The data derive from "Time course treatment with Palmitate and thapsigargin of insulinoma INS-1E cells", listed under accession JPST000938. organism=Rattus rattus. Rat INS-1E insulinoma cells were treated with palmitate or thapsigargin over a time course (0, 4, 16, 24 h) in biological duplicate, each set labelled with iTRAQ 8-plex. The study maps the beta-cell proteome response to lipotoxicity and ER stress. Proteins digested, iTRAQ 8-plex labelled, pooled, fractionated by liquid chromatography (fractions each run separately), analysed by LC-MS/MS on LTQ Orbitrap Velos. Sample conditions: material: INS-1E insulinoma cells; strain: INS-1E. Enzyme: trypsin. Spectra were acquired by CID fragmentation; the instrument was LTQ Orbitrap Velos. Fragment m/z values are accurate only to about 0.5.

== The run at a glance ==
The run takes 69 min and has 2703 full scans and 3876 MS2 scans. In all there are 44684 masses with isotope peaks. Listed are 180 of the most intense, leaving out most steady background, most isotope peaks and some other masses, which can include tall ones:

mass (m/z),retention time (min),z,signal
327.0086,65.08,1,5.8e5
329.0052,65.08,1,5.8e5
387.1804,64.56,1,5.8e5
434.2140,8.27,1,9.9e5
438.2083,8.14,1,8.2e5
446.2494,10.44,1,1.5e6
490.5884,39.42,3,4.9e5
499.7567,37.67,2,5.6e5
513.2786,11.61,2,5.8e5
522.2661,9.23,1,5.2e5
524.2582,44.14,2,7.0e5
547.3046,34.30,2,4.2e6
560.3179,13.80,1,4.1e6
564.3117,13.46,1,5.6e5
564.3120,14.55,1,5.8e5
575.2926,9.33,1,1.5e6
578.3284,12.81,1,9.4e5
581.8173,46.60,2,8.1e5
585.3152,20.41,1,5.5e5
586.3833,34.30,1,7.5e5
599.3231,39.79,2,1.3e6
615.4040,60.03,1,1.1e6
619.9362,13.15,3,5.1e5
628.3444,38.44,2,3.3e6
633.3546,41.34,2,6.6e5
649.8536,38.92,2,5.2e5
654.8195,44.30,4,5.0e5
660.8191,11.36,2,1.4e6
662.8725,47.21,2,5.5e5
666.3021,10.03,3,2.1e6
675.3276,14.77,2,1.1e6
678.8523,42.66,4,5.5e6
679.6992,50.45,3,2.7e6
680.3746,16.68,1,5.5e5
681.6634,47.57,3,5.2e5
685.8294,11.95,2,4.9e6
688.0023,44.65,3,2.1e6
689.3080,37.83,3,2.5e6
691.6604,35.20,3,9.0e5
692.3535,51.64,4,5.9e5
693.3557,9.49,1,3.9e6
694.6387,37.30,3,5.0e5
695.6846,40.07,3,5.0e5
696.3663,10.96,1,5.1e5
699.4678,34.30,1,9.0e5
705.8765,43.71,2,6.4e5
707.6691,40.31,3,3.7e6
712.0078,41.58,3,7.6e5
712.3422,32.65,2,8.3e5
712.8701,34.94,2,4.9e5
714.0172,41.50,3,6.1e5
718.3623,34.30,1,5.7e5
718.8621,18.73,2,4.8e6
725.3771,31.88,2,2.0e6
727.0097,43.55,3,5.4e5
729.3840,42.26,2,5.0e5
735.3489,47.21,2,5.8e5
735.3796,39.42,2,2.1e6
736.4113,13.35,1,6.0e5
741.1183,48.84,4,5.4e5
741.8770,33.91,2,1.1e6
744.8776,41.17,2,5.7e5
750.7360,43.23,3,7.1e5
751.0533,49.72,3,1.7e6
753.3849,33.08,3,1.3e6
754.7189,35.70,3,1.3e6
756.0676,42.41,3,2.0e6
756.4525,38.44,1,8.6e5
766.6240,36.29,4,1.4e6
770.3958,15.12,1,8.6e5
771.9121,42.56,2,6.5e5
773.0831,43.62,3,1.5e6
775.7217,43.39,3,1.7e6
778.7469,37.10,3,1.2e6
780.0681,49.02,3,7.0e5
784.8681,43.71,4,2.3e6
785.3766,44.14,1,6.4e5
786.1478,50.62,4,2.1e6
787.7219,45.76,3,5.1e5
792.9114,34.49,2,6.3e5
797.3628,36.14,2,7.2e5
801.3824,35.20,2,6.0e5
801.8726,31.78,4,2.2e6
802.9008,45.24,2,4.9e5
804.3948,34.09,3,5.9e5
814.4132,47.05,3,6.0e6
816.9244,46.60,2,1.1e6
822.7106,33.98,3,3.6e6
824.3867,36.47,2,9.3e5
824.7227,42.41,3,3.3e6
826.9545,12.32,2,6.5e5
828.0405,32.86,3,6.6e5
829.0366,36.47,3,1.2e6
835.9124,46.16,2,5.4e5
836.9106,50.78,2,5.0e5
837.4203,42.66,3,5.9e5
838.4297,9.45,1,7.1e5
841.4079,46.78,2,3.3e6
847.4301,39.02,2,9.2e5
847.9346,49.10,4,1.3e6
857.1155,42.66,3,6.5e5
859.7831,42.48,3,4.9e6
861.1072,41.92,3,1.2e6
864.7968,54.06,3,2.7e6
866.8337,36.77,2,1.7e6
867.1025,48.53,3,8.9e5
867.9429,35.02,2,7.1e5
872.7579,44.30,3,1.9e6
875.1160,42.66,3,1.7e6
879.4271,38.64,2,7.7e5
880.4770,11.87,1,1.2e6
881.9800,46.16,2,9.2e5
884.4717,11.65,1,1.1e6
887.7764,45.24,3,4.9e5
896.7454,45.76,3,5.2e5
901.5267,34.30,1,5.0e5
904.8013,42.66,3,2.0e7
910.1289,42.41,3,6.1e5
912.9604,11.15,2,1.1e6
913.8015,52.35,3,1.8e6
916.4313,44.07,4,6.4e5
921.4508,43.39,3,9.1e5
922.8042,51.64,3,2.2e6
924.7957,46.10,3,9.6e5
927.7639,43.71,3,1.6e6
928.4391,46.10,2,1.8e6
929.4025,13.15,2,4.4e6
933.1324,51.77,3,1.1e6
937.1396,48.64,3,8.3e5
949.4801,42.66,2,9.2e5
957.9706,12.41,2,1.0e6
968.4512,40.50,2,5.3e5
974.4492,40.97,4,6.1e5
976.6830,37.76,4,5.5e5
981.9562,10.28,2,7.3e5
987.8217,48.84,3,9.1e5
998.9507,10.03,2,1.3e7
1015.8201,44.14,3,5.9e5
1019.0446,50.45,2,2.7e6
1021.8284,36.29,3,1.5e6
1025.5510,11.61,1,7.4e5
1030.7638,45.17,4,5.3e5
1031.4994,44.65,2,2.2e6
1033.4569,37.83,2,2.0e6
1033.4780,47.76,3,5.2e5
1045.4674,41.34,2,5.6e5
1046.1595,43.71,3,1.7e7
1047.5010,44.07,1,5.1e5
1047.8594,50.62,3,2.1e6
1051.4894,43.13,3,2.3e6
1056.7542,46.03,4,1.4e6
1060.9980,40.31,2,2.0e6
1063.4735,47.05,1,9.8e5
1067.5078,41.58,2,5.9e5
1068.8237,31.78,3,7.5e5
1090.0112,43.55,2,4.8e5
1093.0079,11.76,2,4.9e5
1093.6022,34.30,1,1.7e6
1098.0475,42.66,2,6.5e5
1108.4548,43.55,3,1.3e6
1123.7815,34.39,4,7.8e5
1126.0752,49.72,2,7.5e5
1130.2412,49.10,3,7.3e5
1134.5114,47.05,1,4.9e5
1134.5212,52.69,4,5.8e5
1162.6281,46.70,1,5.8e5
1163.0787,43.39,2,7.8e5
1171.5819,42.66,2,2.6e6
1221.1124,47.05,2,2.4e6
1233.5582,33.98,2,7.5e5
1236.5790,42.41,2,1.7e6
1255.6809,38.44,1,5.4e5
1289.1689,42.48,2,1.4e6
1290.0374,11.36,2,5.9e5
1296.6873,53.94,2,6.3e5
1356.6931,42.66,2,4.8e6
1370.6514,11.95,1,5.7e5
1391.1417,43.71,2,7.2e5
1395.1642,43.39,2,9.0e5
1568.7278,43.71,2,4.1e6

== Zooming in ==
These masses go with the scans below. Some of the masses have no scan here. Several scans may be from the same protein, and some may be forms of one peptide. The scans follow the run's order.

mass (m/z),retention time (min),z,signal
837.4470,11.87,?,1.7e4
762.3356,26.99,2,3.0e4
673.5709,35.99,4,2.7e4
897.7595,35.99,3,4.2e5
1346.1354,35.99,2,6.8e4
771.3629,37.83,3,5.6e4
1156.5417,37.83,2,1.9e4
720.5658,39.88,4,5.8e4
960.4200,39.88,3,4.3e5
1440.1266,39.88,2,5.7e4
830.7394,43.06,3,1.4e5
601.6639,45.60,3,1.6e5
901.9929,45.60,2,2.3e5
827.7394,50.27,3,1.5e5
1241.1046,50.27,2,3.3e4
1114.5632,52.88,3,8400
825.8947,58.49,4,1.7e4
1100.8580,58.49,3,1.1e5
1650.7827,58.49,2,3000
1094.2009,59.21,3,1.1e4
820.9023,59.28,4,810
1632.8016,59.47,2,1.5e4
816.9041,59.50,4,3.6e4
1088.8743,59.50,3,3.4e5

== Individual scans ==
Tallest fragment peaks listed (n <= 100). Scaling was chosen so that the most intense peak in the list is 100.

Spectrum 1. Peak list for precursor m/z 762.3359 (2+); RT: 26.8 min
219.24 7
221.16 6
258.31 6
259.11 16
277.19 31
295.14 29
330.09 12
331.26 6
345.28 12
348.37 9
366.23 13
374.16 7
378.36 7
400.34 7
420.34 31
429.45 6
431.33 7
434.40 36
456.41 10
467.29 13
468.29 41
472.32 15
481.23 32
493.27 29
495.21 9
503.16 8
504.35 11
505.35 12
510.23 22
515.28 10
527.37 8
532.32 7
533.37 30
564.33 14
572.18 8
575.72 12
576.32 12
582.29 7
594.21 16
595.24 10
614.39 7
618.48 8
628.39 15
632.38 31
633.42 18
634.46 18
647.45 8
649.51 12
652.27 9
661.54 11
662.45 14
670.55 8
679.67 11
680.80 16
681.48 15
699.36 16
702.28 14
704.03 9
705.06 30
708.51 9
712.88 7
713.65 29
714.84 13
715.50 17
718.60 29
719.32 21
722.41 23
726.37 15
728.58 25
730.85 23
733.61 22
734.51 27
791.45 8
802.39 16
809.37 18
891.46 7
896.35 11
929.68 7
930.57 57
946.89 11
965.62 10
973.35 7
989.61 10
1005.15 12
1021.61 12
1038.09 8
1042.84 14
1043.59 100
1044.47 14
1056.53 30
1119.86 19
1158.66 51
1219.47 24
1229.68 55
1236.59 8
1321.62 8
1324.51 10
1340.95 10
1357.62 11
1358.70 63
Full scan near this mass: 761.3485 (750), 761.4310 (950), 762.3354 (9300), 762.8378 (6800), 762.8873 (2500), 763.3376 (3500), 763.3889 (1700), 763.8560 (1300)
Ion assignments:
295.14: y(2)
366.23: y(3)
481.23: y(4)
594.21: y(5)
722.41: y(6)
809.37: y(7)
896.35: y(8)
1056.53: y(9)
468.29: b(1)
628.39: b(2)
715.50: b(3)
802.39: b(4)
930.57: b(5)
1043.59: b(6)
1158.66: b(7)
1229.68: b(8)
1358.70: b(9)
277.19: y(2)-H2O
576.32: y(5)-H2O
791.45: y(7)-H2O
1044.47: b(6) M+1
Proposed peptide: (itraq8)-YC(cam)SSQIDAEM(ox)
Probability: 0.99
Protein: Vitamin D-binding protein (Gc, P04276, Rattus norvegicus)

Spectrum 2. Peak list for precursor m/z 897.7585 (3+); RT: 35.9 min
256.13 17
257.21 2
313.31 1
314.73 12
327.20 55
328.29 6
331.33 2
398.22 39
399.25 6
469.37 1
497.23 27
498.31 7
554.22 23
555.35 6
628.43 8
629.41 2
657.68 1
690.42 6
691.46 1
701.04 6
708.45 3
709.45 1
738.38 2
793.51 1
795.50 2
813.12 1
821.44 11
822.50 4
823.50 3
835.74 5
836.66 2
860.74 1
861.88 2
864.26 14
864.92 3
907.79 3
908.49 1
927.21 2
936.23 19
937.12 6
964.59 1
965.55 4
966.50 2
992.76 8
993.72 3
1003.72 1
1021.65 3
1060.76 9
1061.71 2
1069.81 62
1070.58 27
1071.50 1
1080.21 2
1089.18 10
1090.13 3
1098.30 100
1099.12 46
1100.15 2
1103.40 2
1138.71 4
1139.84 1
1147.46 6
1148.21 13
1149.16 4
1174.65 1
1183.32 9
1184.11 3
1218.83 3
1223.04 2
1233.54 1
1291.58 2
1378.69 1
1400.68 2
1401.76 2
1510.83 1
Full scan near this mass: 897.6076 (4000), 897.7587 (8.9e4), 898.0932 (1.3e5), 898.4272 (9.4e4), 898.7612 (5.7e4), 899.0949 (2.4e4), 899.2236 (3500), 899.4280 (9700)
Ion assignments:
331.33: y(2)
628.43: y(5)
314.73: y(5) 2+
701.04: y(13) 2+
864.26: y(17) 2+
936.23: y(19) 2+
1069.81: y(22) 2+
1098.30: y(23) 2+
1147.46: y(24) 2+
1183.32: y(25) 2+
1218.83: y(26) 2+
256.13: b(3)
327.20: b(4)
398.22: b(5)
497.23: b(6)
554.22: b(7)
708.45: b(9)
821.44: b(10)
965.55: b(12)
1291.58: b(16)
1378.69: b(17)
1060.76: y(22)-H2O 2+
1089.18: y(23)-H2O 2+
1138.71: y(24)-H2O 2+
399.25: b(5) M+1
498.31: b(6) M+1
555.35: b(7) M+1
629.41: y(5) M+1
709.45: b(9) M+1
966.50: b(12) M+1
Proposed peptide: (ac)-AAAAAVGPGLGSGPGDSPEGSEADAPERR
Probability: 0.99
Protein: Vacuolar protein sorting-associated protein 51 homolog (Vps51, A6HZC7, Rattus norvegicus)

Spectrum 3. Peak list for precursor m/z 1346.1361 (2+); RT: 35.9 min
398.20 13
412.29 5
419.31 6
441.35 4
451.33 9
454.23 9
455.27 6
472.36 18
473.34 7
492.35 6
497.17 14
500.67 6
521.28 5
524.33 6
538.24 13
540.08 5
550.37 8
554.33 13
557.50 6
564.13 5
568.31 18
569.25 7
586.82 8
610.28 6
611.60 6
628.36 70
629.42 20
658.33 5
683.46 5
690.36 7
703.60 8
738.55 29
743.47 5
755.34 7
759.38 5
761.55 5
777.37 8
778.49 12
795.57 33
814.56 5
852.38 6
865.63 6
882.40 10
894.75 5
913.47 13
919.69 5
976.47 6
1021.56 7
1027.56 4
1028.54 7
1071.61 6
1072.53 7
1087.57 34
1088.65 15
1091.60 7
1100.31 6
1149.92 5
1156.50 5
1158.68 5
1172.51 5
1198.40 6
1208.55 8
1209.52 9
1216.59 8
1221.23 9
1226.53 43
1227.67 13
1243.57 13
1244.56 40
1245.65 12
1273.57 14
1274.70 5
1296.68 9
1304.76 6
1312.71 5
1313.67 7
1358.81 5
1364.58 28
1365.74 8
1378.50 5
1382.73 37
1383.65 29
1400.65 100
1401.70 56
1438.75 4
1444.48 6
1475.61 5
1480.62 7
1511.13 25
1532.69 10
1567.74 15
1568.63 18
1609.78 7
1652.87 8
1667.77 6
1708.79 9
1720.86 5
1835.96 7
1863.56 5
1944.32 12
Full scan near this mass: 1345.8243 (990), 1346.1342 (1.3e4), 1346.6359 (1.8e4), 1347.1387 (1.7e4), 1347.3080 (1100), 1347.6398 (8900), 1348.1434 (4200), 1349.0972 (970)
The same neutral mass as scan 2, at another charge and at about the same time. Shared peaks include that scan's b(5), b(6), b(7) and y(5).
Ion assignments:
628.36: y(5)
743.47: y(6)
814.56: y(7)
1087.57: y(10)
1216.59: y(11)
1313.67: y(12)
1400.65: y(13)
398.20: b(5)
497.17: b(6)
554.33: b(7)
1475.61: b(18)
610.28: y(5)-H2O
1296.68: y(12)-NH3
1382.73: y(13)-H2O
1708.79: y(17)-H2O
690.36: b(9)-H2O
1158.68: b(15)-H2O
1273.57: b(16)-H2O
1091.60: a(14)
1720.86: a(21)
629.42: y(5) M+1
1088.65: y(10) M+1
1274.70: b(16)-H2O M+1
1401.70: y(13) M+1
Proposed peptide: (ac)-AAAAAVGPGLGSGPGDSPEGSEADAPERR
Probability: 0.90
Protein: Vacuolar protein sorting-associated protein 51 homolog (Vps51, A6HZC7, Rattus norvegicus)

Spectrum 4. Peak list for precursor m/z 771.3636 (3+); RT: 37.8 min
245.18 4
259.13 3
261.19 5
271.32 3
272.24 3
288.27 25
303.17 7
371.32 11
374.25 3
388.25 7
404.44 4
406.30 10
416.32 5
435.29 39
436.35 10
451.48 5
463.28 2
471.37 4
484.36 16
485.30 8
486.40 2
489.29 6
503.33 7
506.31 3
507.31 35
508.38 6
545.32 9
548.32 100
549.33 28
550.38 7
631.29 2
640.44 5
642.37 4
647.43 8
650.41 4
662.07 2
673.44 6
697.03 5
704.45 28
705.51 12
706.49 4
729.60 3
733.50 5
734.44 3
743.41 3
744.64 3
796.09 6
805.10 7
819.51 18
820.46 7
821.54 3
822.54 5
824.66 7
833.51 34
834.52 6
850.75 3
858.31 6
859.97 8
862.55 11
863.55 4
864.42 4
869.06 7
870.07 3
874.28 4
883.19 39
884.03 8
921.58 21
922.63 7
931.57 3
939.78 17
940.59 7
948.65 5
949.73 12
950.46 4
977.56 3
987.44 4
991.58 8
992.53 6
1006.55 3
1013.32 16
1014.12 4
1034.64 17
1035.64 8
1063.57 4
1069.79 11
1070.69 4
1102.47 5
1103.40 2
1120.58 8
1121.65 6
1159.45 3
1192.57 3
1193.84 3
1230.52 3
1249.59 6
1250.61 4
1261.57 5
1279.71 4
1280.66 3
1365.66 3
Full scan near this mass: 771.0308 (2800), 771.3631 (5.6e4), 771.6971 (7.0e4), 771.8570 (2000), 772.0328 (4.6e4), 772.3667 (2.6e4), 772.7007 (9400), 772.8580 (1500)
Ion assignments:
288.27: y(2)
435.29: y(3)
548.32: y(4)
647.43: y(5)
704.45: y(6)
819.51: y(7)
1063.57: y(9)
1192.57: y(10)
406.30: b(1)
507.31: b(2)
733.50: b(4)
862.55: b(5)
991.58: b(6)
1120.58: b(7)
1249.59: b(8)
833.51: b(12) 2+
883.19: b(13) 2+
939.78: b(14) 2+
1013.32: b(15) 2+
1069.79: b(16) 2+
436.35: y(3) M+1
508.38: b(2) M+1
549.33: y(4) M+1
705.51: y(6) M+1
734.44: b(4) M+1
820.46: y(7) M+1
863.55: b(5) M+1
992.53: b(6) M+1
1121.65: b(7) M+1
1250.61: b(8) M+1
Proposed peptide: (itraq8)-TTPEEEEEDEDGVIM(ox)IR
Probability: 0.99
Protein: Sodium/hydrogen exchanger 1 (Slc9a1, P26431, Rattus norvegicus)

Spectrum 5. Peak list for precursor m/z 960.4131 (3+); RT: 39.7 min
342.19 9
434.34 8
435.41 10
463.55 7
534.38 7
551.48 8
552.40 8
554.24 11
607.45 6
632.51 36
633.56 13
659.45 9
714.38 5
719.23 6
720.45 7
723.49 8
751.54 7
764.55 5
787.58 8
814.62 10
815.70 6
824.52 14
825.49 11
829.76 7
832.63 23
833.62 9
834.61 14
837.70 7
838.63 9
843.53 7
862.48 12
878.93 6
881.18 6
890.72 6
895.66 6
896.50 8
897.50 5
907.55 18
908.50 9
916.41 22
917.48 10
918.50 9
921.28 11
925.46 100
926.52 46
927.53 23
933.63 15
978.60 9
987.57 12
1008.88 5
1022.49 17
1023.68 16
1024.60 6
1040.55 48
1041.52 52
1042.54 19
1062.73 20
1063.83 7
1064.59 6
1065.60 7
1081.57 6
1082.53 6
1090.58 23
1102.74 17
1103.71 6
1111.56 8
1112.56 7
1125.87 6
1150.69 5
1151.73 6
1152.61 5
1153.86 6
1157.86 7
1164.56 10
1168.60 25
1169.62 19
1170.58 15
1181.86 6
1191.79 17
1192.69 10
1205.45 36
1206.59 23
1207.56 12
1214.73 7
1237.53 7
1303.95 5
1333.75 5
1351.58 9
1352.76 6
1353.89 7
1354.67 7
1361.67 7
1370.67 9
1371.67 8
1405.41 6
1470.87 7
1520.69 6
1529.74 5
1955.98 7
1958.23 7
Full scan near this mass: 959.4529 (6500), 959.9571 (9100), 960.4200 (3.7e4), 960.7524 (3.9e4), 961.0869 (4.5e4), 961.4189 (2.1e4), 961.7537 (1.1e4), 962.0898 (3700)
Ion assignments:
554.24: y(4)
714.38: y(5)
925.46: y(7)
1040.55: y(8)
1111.56: y(9)
1168.60: y(10)
434.34: b(1)
632.51: b(3)
832.63: b(5)
933.63: b(6)
1062.73: b(7)
1191.79: b(8)
907.55: y(7)-H2O
1022.49: y(8)-H2O
1214.73: y(21)-H2O 2+
814.62: b(5)-H2O
1333.75: b(9)-H2O
633.56: b(3) M+1
815.70: b(5)-H2O M+1
833.62: b(5) M+1
926.52: y(7) M+1
1063.83: b(7) M+1
1112.56: y(9) M+1
1169.62: y(10) M+1
1192.69: b(8) M+1
Proposed peptide: (itraq8)-EVVSLTEEC(cam)C(cam)AEGADPNC(cam)YDTR
Probability: 0.90
Protein: Vitamin D-binding protein (Gc, P04276, Rattus norvegicus)

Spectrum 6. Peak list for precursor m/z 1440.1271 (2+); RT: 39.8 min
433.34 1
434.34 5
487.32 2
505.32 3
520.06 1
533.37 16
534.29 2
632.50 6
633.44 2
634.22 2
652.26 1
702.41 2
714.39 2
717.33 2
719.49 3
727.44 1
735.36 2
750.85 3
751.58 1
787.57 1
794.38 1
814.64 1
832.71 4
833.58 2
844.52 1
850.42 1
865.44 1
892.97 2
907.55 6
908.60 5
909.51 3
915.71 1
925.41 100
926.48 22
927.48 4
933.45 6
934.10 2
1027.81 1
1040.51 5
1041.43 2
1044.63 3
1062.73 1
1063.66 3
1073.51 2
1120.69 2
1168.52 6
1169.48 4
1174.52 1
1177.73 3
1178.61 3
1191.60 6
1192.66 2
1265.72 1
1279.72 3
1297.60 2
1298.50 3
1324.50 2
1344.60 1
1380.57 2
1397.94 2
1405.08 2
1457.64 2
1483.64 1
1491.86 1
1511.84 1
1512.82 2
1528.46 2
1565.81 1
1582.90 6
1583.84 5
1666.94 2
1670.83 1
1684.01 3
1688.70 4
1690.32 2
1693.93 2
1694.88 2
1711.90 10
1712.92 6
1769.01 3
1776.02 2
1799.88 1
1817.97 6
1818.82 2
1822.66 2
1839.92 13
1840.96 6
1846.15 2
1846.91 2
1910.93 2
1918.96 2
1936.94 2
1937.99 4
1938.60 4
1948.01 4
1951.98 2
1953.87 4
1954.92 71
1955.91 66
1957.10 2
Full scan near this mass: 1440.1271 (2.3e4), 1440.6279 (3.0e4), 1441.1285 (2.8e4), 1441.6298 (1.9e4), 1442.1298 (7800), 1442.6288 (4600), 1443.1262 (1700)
The same neutral mass as scan 5, at another charge and at about the same time. Shared peaks include that scan's b(1), b(3), b(5), b(8), y(5), y(7), y(8) and y(10).
Ion assignments:
714.39: y(5)
925.41: y(7)
1040.51: y(8)
1168.52: y(10)
1297.60: y(11)
1688.70: y(14)
434.34: b(1)
533.37: b(2)
632.50: b(3)
719.49: b(4)
832.71: b(5)
1191.60: b(8)
1582.90: b(11)
1711.90: b(12)
1769.01: b(13)
1839.92: b(14)
1954.92: b(15)
907.55: y(7)-H2O
1279.72: y(11)-H2O
1044.63: b(7)-H2O
505.32: a(2)
534.29: b(2) M+1
633.44: b(3) M+1
833.58: b(5) M+1
926.48: y(7) M+1
1041.43: y(8) M+1
1169.48: y(10) M+1
1192.66: b(8) M+1
1583.84: b(11) M+1
1712.92: b(12) M+1
1840.96: b(14) M+1
1955.91: b(15) M+1
Proposed peptide: (itraq8)-EVVSLTEEC(cam)C(cam)AEGADPNC(cam)YDTR
Probability: 0.99
Protein: Vitamin D-binding protein (Gc, P04276, Rattus norvegicus)

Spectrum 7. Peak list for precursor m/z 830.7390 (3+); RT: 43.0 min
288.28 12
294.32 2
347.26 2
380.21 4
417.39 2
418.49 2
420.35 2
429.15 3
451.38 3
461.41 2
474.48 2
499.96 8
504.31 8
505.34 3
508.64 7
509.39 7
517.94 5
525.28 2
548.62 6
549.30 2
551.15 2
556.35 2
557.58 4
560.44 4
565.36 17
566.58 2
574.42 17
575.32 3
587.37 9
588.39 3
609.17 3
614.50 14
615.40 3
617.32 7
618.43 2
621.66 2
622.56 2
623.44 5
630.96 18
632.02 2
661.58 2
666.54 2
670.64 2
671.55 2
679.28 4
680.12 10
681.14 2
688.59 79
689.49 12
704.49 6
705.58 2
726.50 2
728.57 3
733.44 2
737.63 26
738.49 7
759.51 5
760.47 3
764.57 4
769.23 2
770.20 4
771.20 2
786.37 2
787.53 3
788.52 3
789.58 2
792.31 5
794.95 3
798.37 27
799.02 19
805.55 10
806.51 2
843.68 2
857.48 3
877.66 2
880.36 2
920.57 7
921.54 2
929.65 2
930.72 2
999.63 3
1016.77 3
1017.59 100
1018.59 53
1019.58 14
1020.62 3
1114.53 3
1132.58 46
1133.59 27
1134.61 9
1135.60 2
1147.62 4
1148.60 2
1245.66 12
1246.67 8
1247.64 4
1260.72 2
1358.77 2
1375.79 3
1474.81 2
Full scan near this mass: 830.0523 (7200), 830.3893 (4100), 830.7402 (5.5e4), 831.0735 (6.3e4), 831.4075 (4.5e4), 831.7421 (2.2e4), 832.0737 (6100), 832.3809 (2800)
Ion assignments:
288.28: y(2)
417.39: y(3)
504.31: y(4)
704.49: y(6)
805.55: y(7)
920.57: y(8)
1017.59: y(9)
461.41: b(1)
857.48: b(5)
737.63: b(11) 2+
787.53: y(7)-H2O
788.52: y(7)-NH3
999.63: y(9)-H2O
587.37: b(3)-H3PO4
294.32: b(3)-H3PO4 2+
759.51: b(5)-H3PO4
380.21: b(5)-H3PO4 2+
474.48: b(7)-H3PO4 2+
517.94: b(8)-H3PO4 2+
1147.62: b(9)-H3PO4
574.42: b(9)-H3PO4 2+
1260.72: b(10)-H3PO4
630.96: b(10)-H3PO4 2+
1375.79: b(11)-H3PO4
688.59: b(11)-H3PO4 2+
614.50: y(11)-H2O 2+ or b(9)-H2O 2+
680.12: y(12) 2+ or b(10) 2+
1132.58: y(10) or b(8)
1245.66: b(9) or y(11)
798.37: prec-H3PO4 3+
505.34: y(4) M+1
588.39: b(3)-H3PO4 M+1
705.58: y(6) M+1
806.51: y(7) M+1
921.54: y(8) M+1
1018.59: y(9) M+1
1148.60: b(9)-H3PO4 M+1
Proposed peptide: (itraq8)-RGS(ph)GDTSSLIDPDTSLSELR
Probability: 0.65
Protein: Leucine-rich repeat flightless-interacting protein 2 (Lrrfip2, Q4V7E8, Rattus norvegicus), if the peptide is right

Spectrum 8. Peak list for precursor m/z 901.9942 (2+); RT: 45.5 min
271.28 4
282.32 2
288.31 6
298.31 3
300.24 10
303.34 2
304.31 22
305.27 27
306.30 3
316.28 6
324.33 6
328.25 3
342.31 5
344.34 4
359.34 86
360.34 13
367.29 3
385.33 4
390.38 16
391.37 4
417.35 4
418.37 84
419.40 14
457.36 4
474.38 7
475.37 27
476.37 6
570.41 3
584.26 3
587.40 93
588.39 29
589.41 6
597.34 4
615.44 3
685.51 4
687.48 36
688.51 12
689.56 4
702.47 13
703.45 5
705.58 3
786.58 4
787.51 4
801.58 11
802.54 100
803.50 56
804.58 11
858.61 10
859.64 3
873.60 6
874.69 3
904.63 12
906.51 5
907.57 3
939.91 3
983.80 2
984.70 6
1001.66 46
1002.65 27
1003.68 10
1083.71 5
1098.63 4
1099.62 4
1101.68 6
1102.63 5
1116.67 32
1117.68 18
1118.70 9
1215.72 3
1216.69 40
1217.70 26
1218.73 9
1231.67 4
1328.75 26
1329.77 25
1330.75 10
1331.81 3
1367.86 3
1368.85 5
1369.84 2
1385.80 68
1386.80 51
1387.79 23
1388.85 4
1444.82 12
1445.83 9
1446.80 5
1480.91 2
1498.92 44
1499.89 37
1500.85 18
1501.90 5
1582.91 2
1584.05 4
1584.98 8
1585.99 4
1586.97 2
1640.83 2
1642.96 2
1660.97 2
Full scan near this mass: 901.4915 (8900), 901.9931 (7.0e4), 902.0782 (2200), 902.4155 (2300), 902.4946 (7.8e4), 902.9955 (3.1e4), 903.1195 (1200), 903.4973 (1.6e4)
Ion assignments:
288.31: y(2)
359.34: y(3)
474.38: y(4)
587.40: y(5)
702.47: y(6)
801.58: y(7)
1001.66: y(9)
1116.67: y(10)
1231.67: y(11)
1328.75: y(12)
1385.80: y(13)
418.37: b(1)
475.37: b(2)
687.48: b(4)
802.54: b(5)
1002.65: b(7)
1101.68: b(8)
1216.69: b(9)
1444.82: b(11)
271.28: y(2)-NH3
342.31: y(3)-NH3
570.41: y(5)-NH3
685.51: y(6)-NH3
1098.63: y(10)-H2O
1099.62: y(10)-NH3
1083.71: b(8)-H2O
390.38: a(1)
873.60: a(6)
360.34: y(3) M+1
419.40: b(1) M+1
476.37: b(2) M+1
588.39: y(5) M+1
688.51: b(4) M+1
703.45: y(6) M+1
803.50: b(5) M+1
1003.68: b(7) M+1
1117.68: y(10) M+1
1217.70: b(9) M+1
1386.80: y(13) M+1
1445.83: b(11) M+1
Proposed peptide: (itraq8)-LGPDDVTVDIDAIR
Probability: 0.99
Protein: Ubiquitin-protein ligase E3A (Ube3a, A0ABK0L068, Rattus norvegicus)

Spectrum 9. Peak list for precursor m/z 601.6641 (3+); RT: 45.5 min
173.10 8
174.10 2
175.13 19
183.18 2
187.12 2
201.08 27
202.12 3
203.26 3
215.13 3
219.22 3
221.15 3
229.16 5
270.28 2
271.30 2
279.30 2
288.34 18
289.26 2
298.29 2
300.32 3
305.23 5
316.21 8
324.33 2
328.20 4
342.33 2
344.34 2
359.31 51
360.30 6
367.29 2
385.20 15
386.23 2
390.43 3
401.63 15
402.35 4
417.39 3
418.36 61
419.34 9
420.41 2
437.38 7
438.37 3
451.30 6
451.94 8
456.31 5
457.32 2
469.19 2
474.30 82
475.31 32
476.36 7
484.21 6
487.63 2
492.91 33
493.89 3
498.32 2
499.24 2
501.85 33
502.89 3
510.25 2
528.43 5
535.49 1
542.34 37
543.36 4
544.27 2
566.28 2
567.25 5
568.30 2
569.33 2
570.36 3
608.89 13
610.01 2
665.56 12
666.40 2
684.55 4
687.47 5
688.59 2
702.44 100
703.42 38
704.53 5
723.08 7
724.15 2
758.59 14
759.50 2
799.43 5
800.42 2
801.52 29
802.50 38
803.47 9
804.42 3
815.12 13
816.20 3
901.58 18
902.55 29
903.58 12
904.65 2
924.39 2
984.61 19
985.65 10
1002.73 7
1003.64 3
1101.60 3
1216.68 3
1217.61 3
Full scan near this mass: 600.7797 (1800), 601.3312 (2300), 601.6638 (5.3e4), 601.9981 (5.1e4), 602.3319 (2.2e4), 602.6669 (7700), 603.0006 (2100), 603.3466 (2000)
The same neutral mass as scan 8, at another charge and at about the same time. Recurring here: scan 8's b(7), b(8), b(9), y(2), y(3), y(4), y(6) and y(7).
Ion assignments:
175.13: y(1)
288.34: y(2)
359.31: y(3)
474.30: y(4)
702.44: y(6)
801.52: y(7)
401.63: y(7) 2+
902.55: y(8)
451.94: y(8) 2+
418.36: b(1)
687.47: b(4)
802.50: b(5)
901.58: b(6)
1002.73: b(7)
1101.60: b(8)
1216.68: b(9)
608.89: b(9) 2+
665.56: b(10) 2+
723.08: b(11) 2+
758.59: b(12) 2+
815.12: b(13) 2+
270.28: y(2)-H2O
456.31: y(4)-H2O
570.36: y(5)-NH3
542.34: b(8)-H2O 2+
390.43: a(1)
984.61: b(7)-H2O or y(9)-NH3
360.30: y(3) M+1
419.34: b(1) M+1
688.59: b(4) M+1
703.42: y(6) M+1
803.47: b(5) M+1
903.58: y(8) M+1
1003.64: b(7) M+1
Proposed peptide: (itraq8)-LGPDDVTVDIDAIR
Probability: 0.99
Protein: Ubiquitin-protein ligase E3A (Ube3a, A0ABK0L068, Rattus norvegicus)

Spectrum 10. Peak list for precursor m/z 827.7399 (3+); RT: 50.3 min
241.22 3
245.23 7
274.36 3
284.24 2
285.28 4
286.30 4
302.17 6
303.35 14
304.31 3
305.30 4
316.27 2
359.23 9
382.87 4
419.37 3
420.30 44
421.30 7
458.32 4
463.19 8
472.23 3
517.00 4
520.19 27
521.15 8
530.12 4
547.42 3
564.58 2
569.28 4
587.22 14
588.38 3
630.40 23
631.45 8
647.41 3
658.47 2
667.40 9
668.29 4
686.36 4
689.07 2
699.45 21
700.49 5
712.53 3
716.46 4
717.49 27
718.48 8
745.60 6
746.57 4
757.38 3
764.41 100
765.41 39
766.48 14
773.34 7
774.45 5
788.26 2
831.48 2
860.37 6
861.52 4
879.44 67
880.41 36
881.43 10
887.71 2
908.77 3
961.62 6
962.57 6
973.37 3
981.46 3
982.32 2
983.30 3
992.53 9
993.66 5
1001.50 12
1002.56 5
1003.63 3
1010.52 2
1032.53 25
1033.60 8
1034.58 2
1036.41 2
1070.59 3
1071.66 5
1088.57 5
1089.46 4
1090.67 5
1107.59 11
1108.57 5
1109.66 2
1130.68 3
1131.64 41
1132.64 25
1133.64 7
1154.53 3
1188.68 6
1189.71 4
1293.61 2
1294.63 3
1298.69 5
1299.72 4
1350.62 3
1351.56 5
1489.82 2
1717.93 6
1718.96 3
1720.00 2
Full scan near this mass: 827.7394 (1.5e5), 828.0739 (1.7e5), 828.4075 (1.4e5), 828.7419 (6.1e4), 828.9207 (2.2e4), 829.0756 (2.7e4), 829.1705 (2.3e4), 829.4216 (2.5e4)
Ion assignments:
303.35: y(2)
463.19: y(3)
520.19: y(4)
667.40: y(5)
764.41: y(6)
879.44: y(7)
992.53: y(8)
1107.59: y(9)
1293.61: y(11)
647.41: y(11) 2+
1350.62: y(12)
420.30: b(1)
630.40: b(3)
717.49: b(4)
359.23: b(4) 2+
961.62: b(6)
1032.53: b(7)
1131.64: b(8)
1188.68: b(9)
1489.82: b(12)
1717.93: b(14)
699.45: b(4)-H2O
421.30: b(1) M+1
521.15: y(4) M+1
631.45: b(3) M+1
668.29: y(5) M+1
700.49: b(4)-H2O M+1
718.48: b(4) M+1
765.41: y(6) M+1
880.41: y(7) M+1
993.66: y(8) M+1
1033.60: b(7) M+1
1108.57: y(9) M+1
1132.64: b(8) M+1
1189.71: b(9) M+1
1718.96: b(14) M+1
Proposed peptide: (itraq8)-DPLSPFAVGGEDLDPFGC(cam)QR
Probability: 0.99
Protein: Proteasome inhibitor PI31 subunit (Psmf1, Q5XIU5, Rattus norvegicus)

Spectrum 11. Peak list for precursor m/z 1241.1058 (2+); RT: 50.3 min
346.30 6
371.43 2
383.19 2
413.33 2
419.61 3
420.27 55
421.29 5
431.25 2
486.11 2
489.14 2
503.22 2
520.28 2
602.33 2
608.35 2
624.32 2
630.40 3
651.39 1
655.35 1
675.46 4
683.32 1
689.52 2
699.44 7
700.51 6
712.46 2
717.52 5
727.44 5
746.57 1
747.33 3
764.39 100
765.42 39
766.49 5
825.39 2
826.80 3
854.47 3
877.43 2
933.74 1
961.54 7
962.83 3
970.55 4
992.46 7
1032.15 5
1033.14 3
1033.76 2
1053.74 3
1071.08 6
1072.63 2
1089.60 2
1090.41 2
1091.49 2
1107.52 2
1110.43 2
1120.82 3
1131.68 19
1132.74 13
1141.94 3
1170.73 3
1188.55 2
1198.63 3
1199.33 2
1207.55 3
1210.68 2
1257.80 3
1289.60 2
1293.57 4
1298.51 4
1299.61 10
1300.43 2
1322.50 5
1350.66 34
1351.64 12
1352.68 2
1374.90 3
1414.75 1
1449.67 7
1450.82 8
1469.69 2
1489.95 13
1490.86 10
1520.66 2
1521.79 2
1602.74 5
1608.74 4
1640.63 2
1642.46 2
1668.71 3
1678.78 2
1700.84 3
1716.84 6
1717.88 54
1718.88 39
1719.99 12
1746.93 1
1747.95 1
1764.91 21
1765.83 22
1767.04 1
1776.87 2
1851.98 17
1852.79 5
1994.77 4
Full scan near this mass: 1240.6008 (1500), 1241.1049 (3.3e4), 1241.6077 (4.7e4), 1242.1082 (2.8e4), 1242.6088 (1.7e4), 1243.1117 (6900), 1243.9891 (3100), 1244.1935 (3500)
Same neutral mass as scan 10, in a different charge state and at about the same time. Shared peaks include scan 10's b(12), b(14), y(4), y(6), y(8), y(9), y(11) and y(12).
Ion assignments:
520.28: y(4)
764.39: y(6)
992.46: y(8)
1107.52: y(9)
1293.57: y(11)
1350.66: y(12)
1449.67: y(13)
1520.66: y(14)
1764.91: y(16)
1851.98: y(17)
420.27: b(1)
630.40: b(3)
717.52: b(4)
961.54: b(6)
1131.68: b(8)
1374.90: b(11)
1489.95: b(12)
1602.74: b(13)
1717.88: b(14)
747.33: y(6)-NH3
1089.60: y(9)-H2O
699.44: b(4)-H2O
1170.73: b(9)-H2O
1700.84: b(14)-NH3
689.52: a(4)
421.29: b(1) M+1
765.42: y(6) M+1
1132.74: b(8) M+1
1351.64: y(12) M+1
1490.86: b(12) M+1
1521.79: y(14) M+1
1718.88: b(14) M+1
1765.83: y(16) M+1
1852.79: y(17) M+1
Proposed peptide: (itraq8)-DPLSPFAVGGEDLDPFGC(cam)QR
Probability: 0.99
Protein: Proteasome inhibitor PI31 subunit (Psmf1, Q5XIU5, Rattus norvegicus)

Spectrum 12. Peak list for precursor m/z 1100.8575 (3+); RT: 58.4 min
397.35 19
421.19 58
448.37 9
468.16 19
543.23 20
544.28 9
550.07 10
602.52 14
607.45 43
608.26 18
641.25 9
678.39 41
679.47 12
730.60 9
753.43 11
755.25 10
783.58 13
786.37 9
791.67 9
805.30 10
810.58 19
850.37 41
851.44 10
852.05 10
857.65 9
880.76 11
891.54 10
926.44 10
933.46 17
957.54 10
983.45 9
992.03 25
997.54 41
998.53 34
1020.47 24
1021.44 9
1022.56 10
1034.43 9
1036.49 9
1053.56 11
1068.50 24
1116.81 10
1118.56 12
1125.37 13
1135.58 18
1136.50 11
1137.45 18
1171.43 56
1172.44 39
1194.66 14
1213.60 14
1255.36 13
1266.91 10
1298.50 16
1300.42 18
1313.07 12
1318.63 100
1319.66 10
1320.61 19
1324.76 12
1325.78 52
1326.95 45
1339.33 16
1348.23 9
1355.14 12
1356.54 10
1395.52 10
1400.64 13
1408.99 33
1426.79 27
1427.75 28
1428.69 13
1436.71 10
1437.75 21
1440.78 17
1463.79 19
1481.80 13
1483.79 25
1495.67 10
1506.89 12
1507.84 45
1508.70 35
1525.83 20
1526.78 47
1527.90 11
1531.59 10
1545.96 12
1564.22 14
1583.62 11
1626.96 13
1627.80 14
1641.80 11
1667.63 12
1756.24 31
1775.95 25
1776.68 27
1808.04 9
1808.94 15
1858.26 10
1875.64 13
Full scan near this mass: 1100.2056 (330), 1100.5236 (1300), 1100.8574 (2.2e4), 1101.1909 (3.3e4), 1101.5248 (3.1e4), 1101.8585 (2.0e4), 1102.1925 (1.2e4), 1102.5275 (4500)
Ion assignments:
421.19: y(3)
607.45: y(5)
678.39: y(6)
397.35: y(7) 2+
850.37: y(8)
997.54: y(9)
1171.43: y(11)
1318.63: y(12)
1775.95: y(16)
468.16: b(1)
1325.78: b(9)
1426.79: b(10)
1525.83: b(11)
1626.96: b(12)
992.03: b(15) 2+
1440.78: b(24) 2+
1194.66: b(8)-H2O
1507.84: b(11)-H2O
608.26: y(5) M+1
679.47: y(6) M+1
851.44: y(8) M+1
1172.44: y(11) M+1
1319.66: y(12) M+1
1326.95: b(9) M+1
1427.75: b(10) M+1
1508.70: b(11)-H2O M+1
1627.80: b(12) M+1
Proposed peptide: (itraq8)-YDQATDTILTVTENIFSSM(ox)GDAGEM(ox)VR
Probability: 0.99
Protein: Talin 1 (Tln1, G3V852, Rattus norvegicus)

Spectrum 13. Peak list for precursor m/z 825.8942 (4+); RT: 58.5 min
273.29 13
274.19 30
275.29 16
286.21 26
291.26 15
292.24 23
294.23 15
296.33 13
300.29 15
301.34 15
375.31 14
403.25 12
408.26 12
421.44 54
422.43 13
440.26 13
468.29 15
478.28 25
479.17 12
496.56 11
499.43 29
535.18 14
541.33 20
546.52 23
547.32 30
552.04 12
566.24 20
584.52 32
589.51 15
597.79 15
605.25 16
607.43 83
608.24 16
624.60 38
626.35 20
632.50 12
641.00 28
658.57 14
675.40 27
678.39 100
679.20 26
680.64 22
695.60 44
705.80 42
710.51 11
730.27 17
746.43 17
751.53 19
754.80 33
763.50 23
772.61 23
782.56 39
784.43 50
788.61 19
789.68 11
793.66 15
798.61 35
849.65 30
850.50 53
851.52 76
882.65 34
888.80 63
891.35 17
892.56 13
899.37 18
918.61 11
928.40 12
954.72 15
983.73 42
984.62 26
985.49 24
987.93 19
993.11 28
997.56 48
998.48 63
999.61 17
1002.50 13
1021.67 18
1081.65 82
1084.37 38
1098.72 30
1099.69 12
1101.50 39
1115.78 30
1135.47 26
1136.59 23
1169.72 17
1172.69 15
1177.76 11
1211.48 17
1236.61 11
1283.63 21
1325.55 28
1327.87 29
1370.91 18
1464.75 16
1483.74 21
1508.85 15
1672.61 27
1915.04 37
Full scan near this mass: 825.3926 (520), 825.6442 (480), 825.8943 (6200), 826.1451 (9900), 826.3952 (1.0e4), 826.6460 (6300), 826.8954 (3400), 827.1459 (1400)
The same neutral mass as scan 12, at another charge and at about the same time. Shared peaks include scan 12's b(1), y(3), y(5), y(6), y(8) and y(9).
Ion assignments:
274.19: y(2)
421.44: y(3)
607.43: y(5)
678.39: y(6)
850.50: y(8)
997.56: y(9)
499.43: y(9) 2+
1084.37: y(10)
888.80: y(16) 2+
1101.50: y(20) 2+
468.29: b(1)
782.56: b(4)
998.48: b(6)
1081.65: b(7)-H2O
1508.85: b(11)-NH3
422.43: y(3) M+1
608.24: y(5) M+1
679.20: y(6) M+1
999.61: b(6) M+1
Proposed peptide: (itraq8)-YDQATDTILTVTENIFSSM(ox)GDAGEM(ox)VR
Probability: 0.99
Protein: Talin 1 (Tln1, G3V852, Rattus norvegicus)

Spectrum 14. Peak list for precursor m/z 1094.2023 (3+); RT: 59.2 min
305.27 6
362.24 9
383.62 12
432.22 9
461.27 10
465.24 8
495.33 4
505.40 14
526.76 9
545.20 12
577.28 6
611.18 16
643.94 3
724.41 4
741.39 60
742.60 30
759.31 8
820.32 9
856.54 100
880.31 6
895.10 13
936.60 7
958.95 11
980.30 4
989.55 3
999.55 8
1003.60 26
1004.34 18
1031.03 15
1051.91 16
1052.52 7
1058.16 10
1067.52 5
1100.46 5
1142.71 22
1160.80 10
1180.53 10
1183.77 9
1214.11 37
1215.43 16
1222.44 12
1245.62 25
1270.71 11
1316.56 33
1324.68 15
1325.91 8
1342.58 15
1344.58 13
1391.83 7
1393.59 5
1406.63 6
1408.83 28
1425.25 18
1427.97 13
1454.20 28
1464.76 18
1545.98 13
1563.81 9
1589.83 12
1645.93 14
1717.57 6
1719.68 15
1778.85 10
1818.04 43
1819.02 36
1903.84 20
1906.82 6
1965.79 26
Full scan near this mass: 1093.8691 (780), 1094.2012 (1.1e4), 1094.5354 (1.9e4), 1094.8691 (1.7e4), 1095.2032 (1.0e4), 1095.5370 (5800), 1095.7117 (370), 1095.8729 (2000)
Ion assignments:
432.22: y(3)
545.20: y(4)
741.39: y(6)
856.54: y(7)
1003.60: y(8)
1245.62: y(10)
1316.56: y(11)
505.40: b(2)
1067.52: b(8)
1589.83: b(12)
1818.04: b(14)
1270.71: b(20) 2+
1425.25: b(23) 2+
724.41: y(6)-NH3
1408.83: b(11)-H2O
1819.02: b(14) M+1
Proposed peptide: (itraq8)-TVGM(diox)VAGDEETYEVFAELFDPVIQER
Probability: 0.85
Protein: Creatine kinase U-type, mitochondrial (Ckmt1, P25809, Rattus norvegicus)

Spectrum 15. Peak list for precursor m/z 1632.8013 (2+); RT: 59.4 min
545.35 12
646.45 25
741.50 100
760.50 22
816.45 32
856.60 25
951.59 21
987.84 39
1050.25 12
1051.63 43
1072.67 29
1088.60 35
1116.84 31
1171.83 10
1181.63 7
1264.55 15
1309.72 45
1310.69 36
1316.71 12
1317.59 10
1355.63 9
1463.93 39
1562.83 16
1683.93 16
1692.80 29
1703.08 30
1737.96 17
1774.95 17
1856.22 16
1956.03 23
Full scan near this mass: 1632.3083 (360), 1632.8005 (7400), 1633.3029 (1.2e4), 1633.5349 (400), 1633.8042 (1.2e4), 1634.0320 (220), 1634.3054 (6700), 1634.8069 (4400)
Compared with scan 14, the neutral mass is about 16.00 Da lighter. Recurring here: that scan's y(4), y(6), y(7) and y(11). Moved by the same mass: that scan's b(8) to 1051.63.
Ion assignments:
545.35: y(4)
741.50: y(6)
856.60: y(7)
1116.84: y(9)
1316.71: y(11)
1463.93: y(12)
1562.83: y(13)
1956.03: y(16)
1051.63: b(8)
1309.72: b(10)
1703.08: b(13)
1310.69: b(10) M+1
1317.59: y(11) M+1
Proposed peptide: (itraq8)-TVGM(ox)VAGDEETYEVFAELFDPVIQER
Probability: 0.90
Protein: Creatine kinase U-type, mitochondrial (Ckmt1, P25809, Rattus norvegicus)

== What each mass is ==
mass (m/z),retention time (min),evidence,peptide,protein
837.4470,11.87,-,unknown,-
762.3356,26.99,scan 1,(itraq8)-YC(cam)SSQIDAEM(ox),Gc
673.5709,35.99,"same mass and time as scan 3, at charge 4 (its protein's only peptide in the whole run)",(ac)-AAAAAVGPGLGSGPGDSPEGSEADAPERR,Vps51 (rests on one peptide)
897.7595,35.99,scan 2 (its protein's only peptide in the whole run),(ac)-AAAAAVGPGLGSGPGDSPEGSEADAPERR,Vps51 (rests on one peptide)
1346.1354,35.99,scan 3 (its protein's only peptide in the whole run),(ac)-AAAAAVGPGLGSGPGDSPEGSEADAPERR,Vps51 (rests on one peptide)
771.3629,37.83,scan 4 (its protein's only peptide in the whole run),(itraq8)-TTPEEEEEDEDGVIM(ox)IR,Slc9a1 (rests on one peptide)
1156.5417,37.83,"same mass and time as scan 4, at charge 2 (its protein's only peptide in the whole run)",(itraq8)-TTPEEEEEDEDGVIM(ox)IR,Slc9a1 (rests on one peptide)
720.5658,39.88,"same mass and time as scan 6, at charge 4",(itraq8)-EVVSLTEEC(cam)C(cam)AEGADPNC(cam)YDTR,Gc
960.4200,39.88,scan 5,(itraq8)-EVVSLTEEC(cam)C(cam)AEGADPNC(cam)YDTR,Gc
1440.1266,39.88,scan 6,(itraq8)-EVVSLTEEC(cam)C(cam)AEGADPNC(cam)YDTR,Gc
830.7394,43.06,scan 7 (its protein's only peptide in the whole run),(itraq8)-RGS(ph)GDTSSLIDPDTSLSELR (uncertain),"Lrrfip2, if the peptide is right (rests on one peptide)"
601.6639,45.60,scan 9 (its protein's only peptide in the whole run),(itraq8)-LGPDDVTVDIDAIR,Ube3a (rests on one peptide)
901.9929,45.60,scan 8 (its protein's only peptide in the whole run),(itraq8)-LGPDDVTVDIDAIR,Ube3a (rests on one peptide)
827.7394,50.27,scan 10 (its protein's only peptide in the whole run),(itraq8)-DPLSPFAVGGEDLDPFGC(cam)QR,Psmf1 (rests on one peptide)
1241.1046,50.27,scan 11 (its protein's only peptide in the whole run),(itraq8)-DPLSPFAVGGEDLDPFGC(cam)QR,Psmf1 (rests on one peptide)
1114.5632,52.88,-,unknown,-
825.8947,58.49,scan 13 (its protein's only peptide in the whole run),(itraq8)-YDQATDTILTVTENIFSSM(ox)GDAGEM(ox)VR,Tln1 (rests on one peptide)
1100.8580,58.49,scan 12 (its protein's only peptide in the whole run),(itraq8)-YDQATDTILTVTENIFSSM(ox)GDAGEM(ox)VR,Tln1 (rests on one peptide)
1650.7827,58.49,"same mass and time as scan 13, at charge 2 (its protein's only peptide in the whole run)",(itraq8)-YDQATDTILTVTENIFSSM(ox)GDAGEM(ox)VR,Tln1 (rests on one peptide)
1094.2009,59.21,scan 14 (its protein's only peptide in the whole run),(itraq8)-TVGM(diox)VAGDEETYEVFAELFDPVIQER,Ckmt1 (rests on one peptide)
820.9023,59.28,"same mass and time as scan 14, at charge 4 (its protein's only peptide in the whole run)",(itraq8)-TVGM(diox)VAGDEETYEVFAELFDPVIQER,Ckmt1 (rests on one peptide)
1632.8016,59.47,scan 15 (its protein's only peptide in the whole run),(itraq8)-TVGM(ox)VAGDEETYEVFAELFDPVIQER,Ckmt1 (rests on one peptide)
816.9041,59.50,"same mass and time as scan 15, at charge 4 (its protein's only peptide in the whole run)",(itraq8)-TVGM(ox)VAGDEETYEVFAELFDPVIQER,Ckmt1 (rests on one peptide)
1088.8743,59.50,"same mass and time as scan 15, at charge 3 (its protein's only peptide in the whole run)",(itraq8)-TVGM(ox)VAGDEETYEVFAELFDPVIQER,Ckmt1 (rests on one peptide)

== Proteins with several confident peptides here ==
- Scans 1, 5 and 6: 2 peptides of Vitamin D-binding protein (Gc, P04276, Rattus norvegicus). These scans cover residues 66-87 and 461-470 of its 476 residues.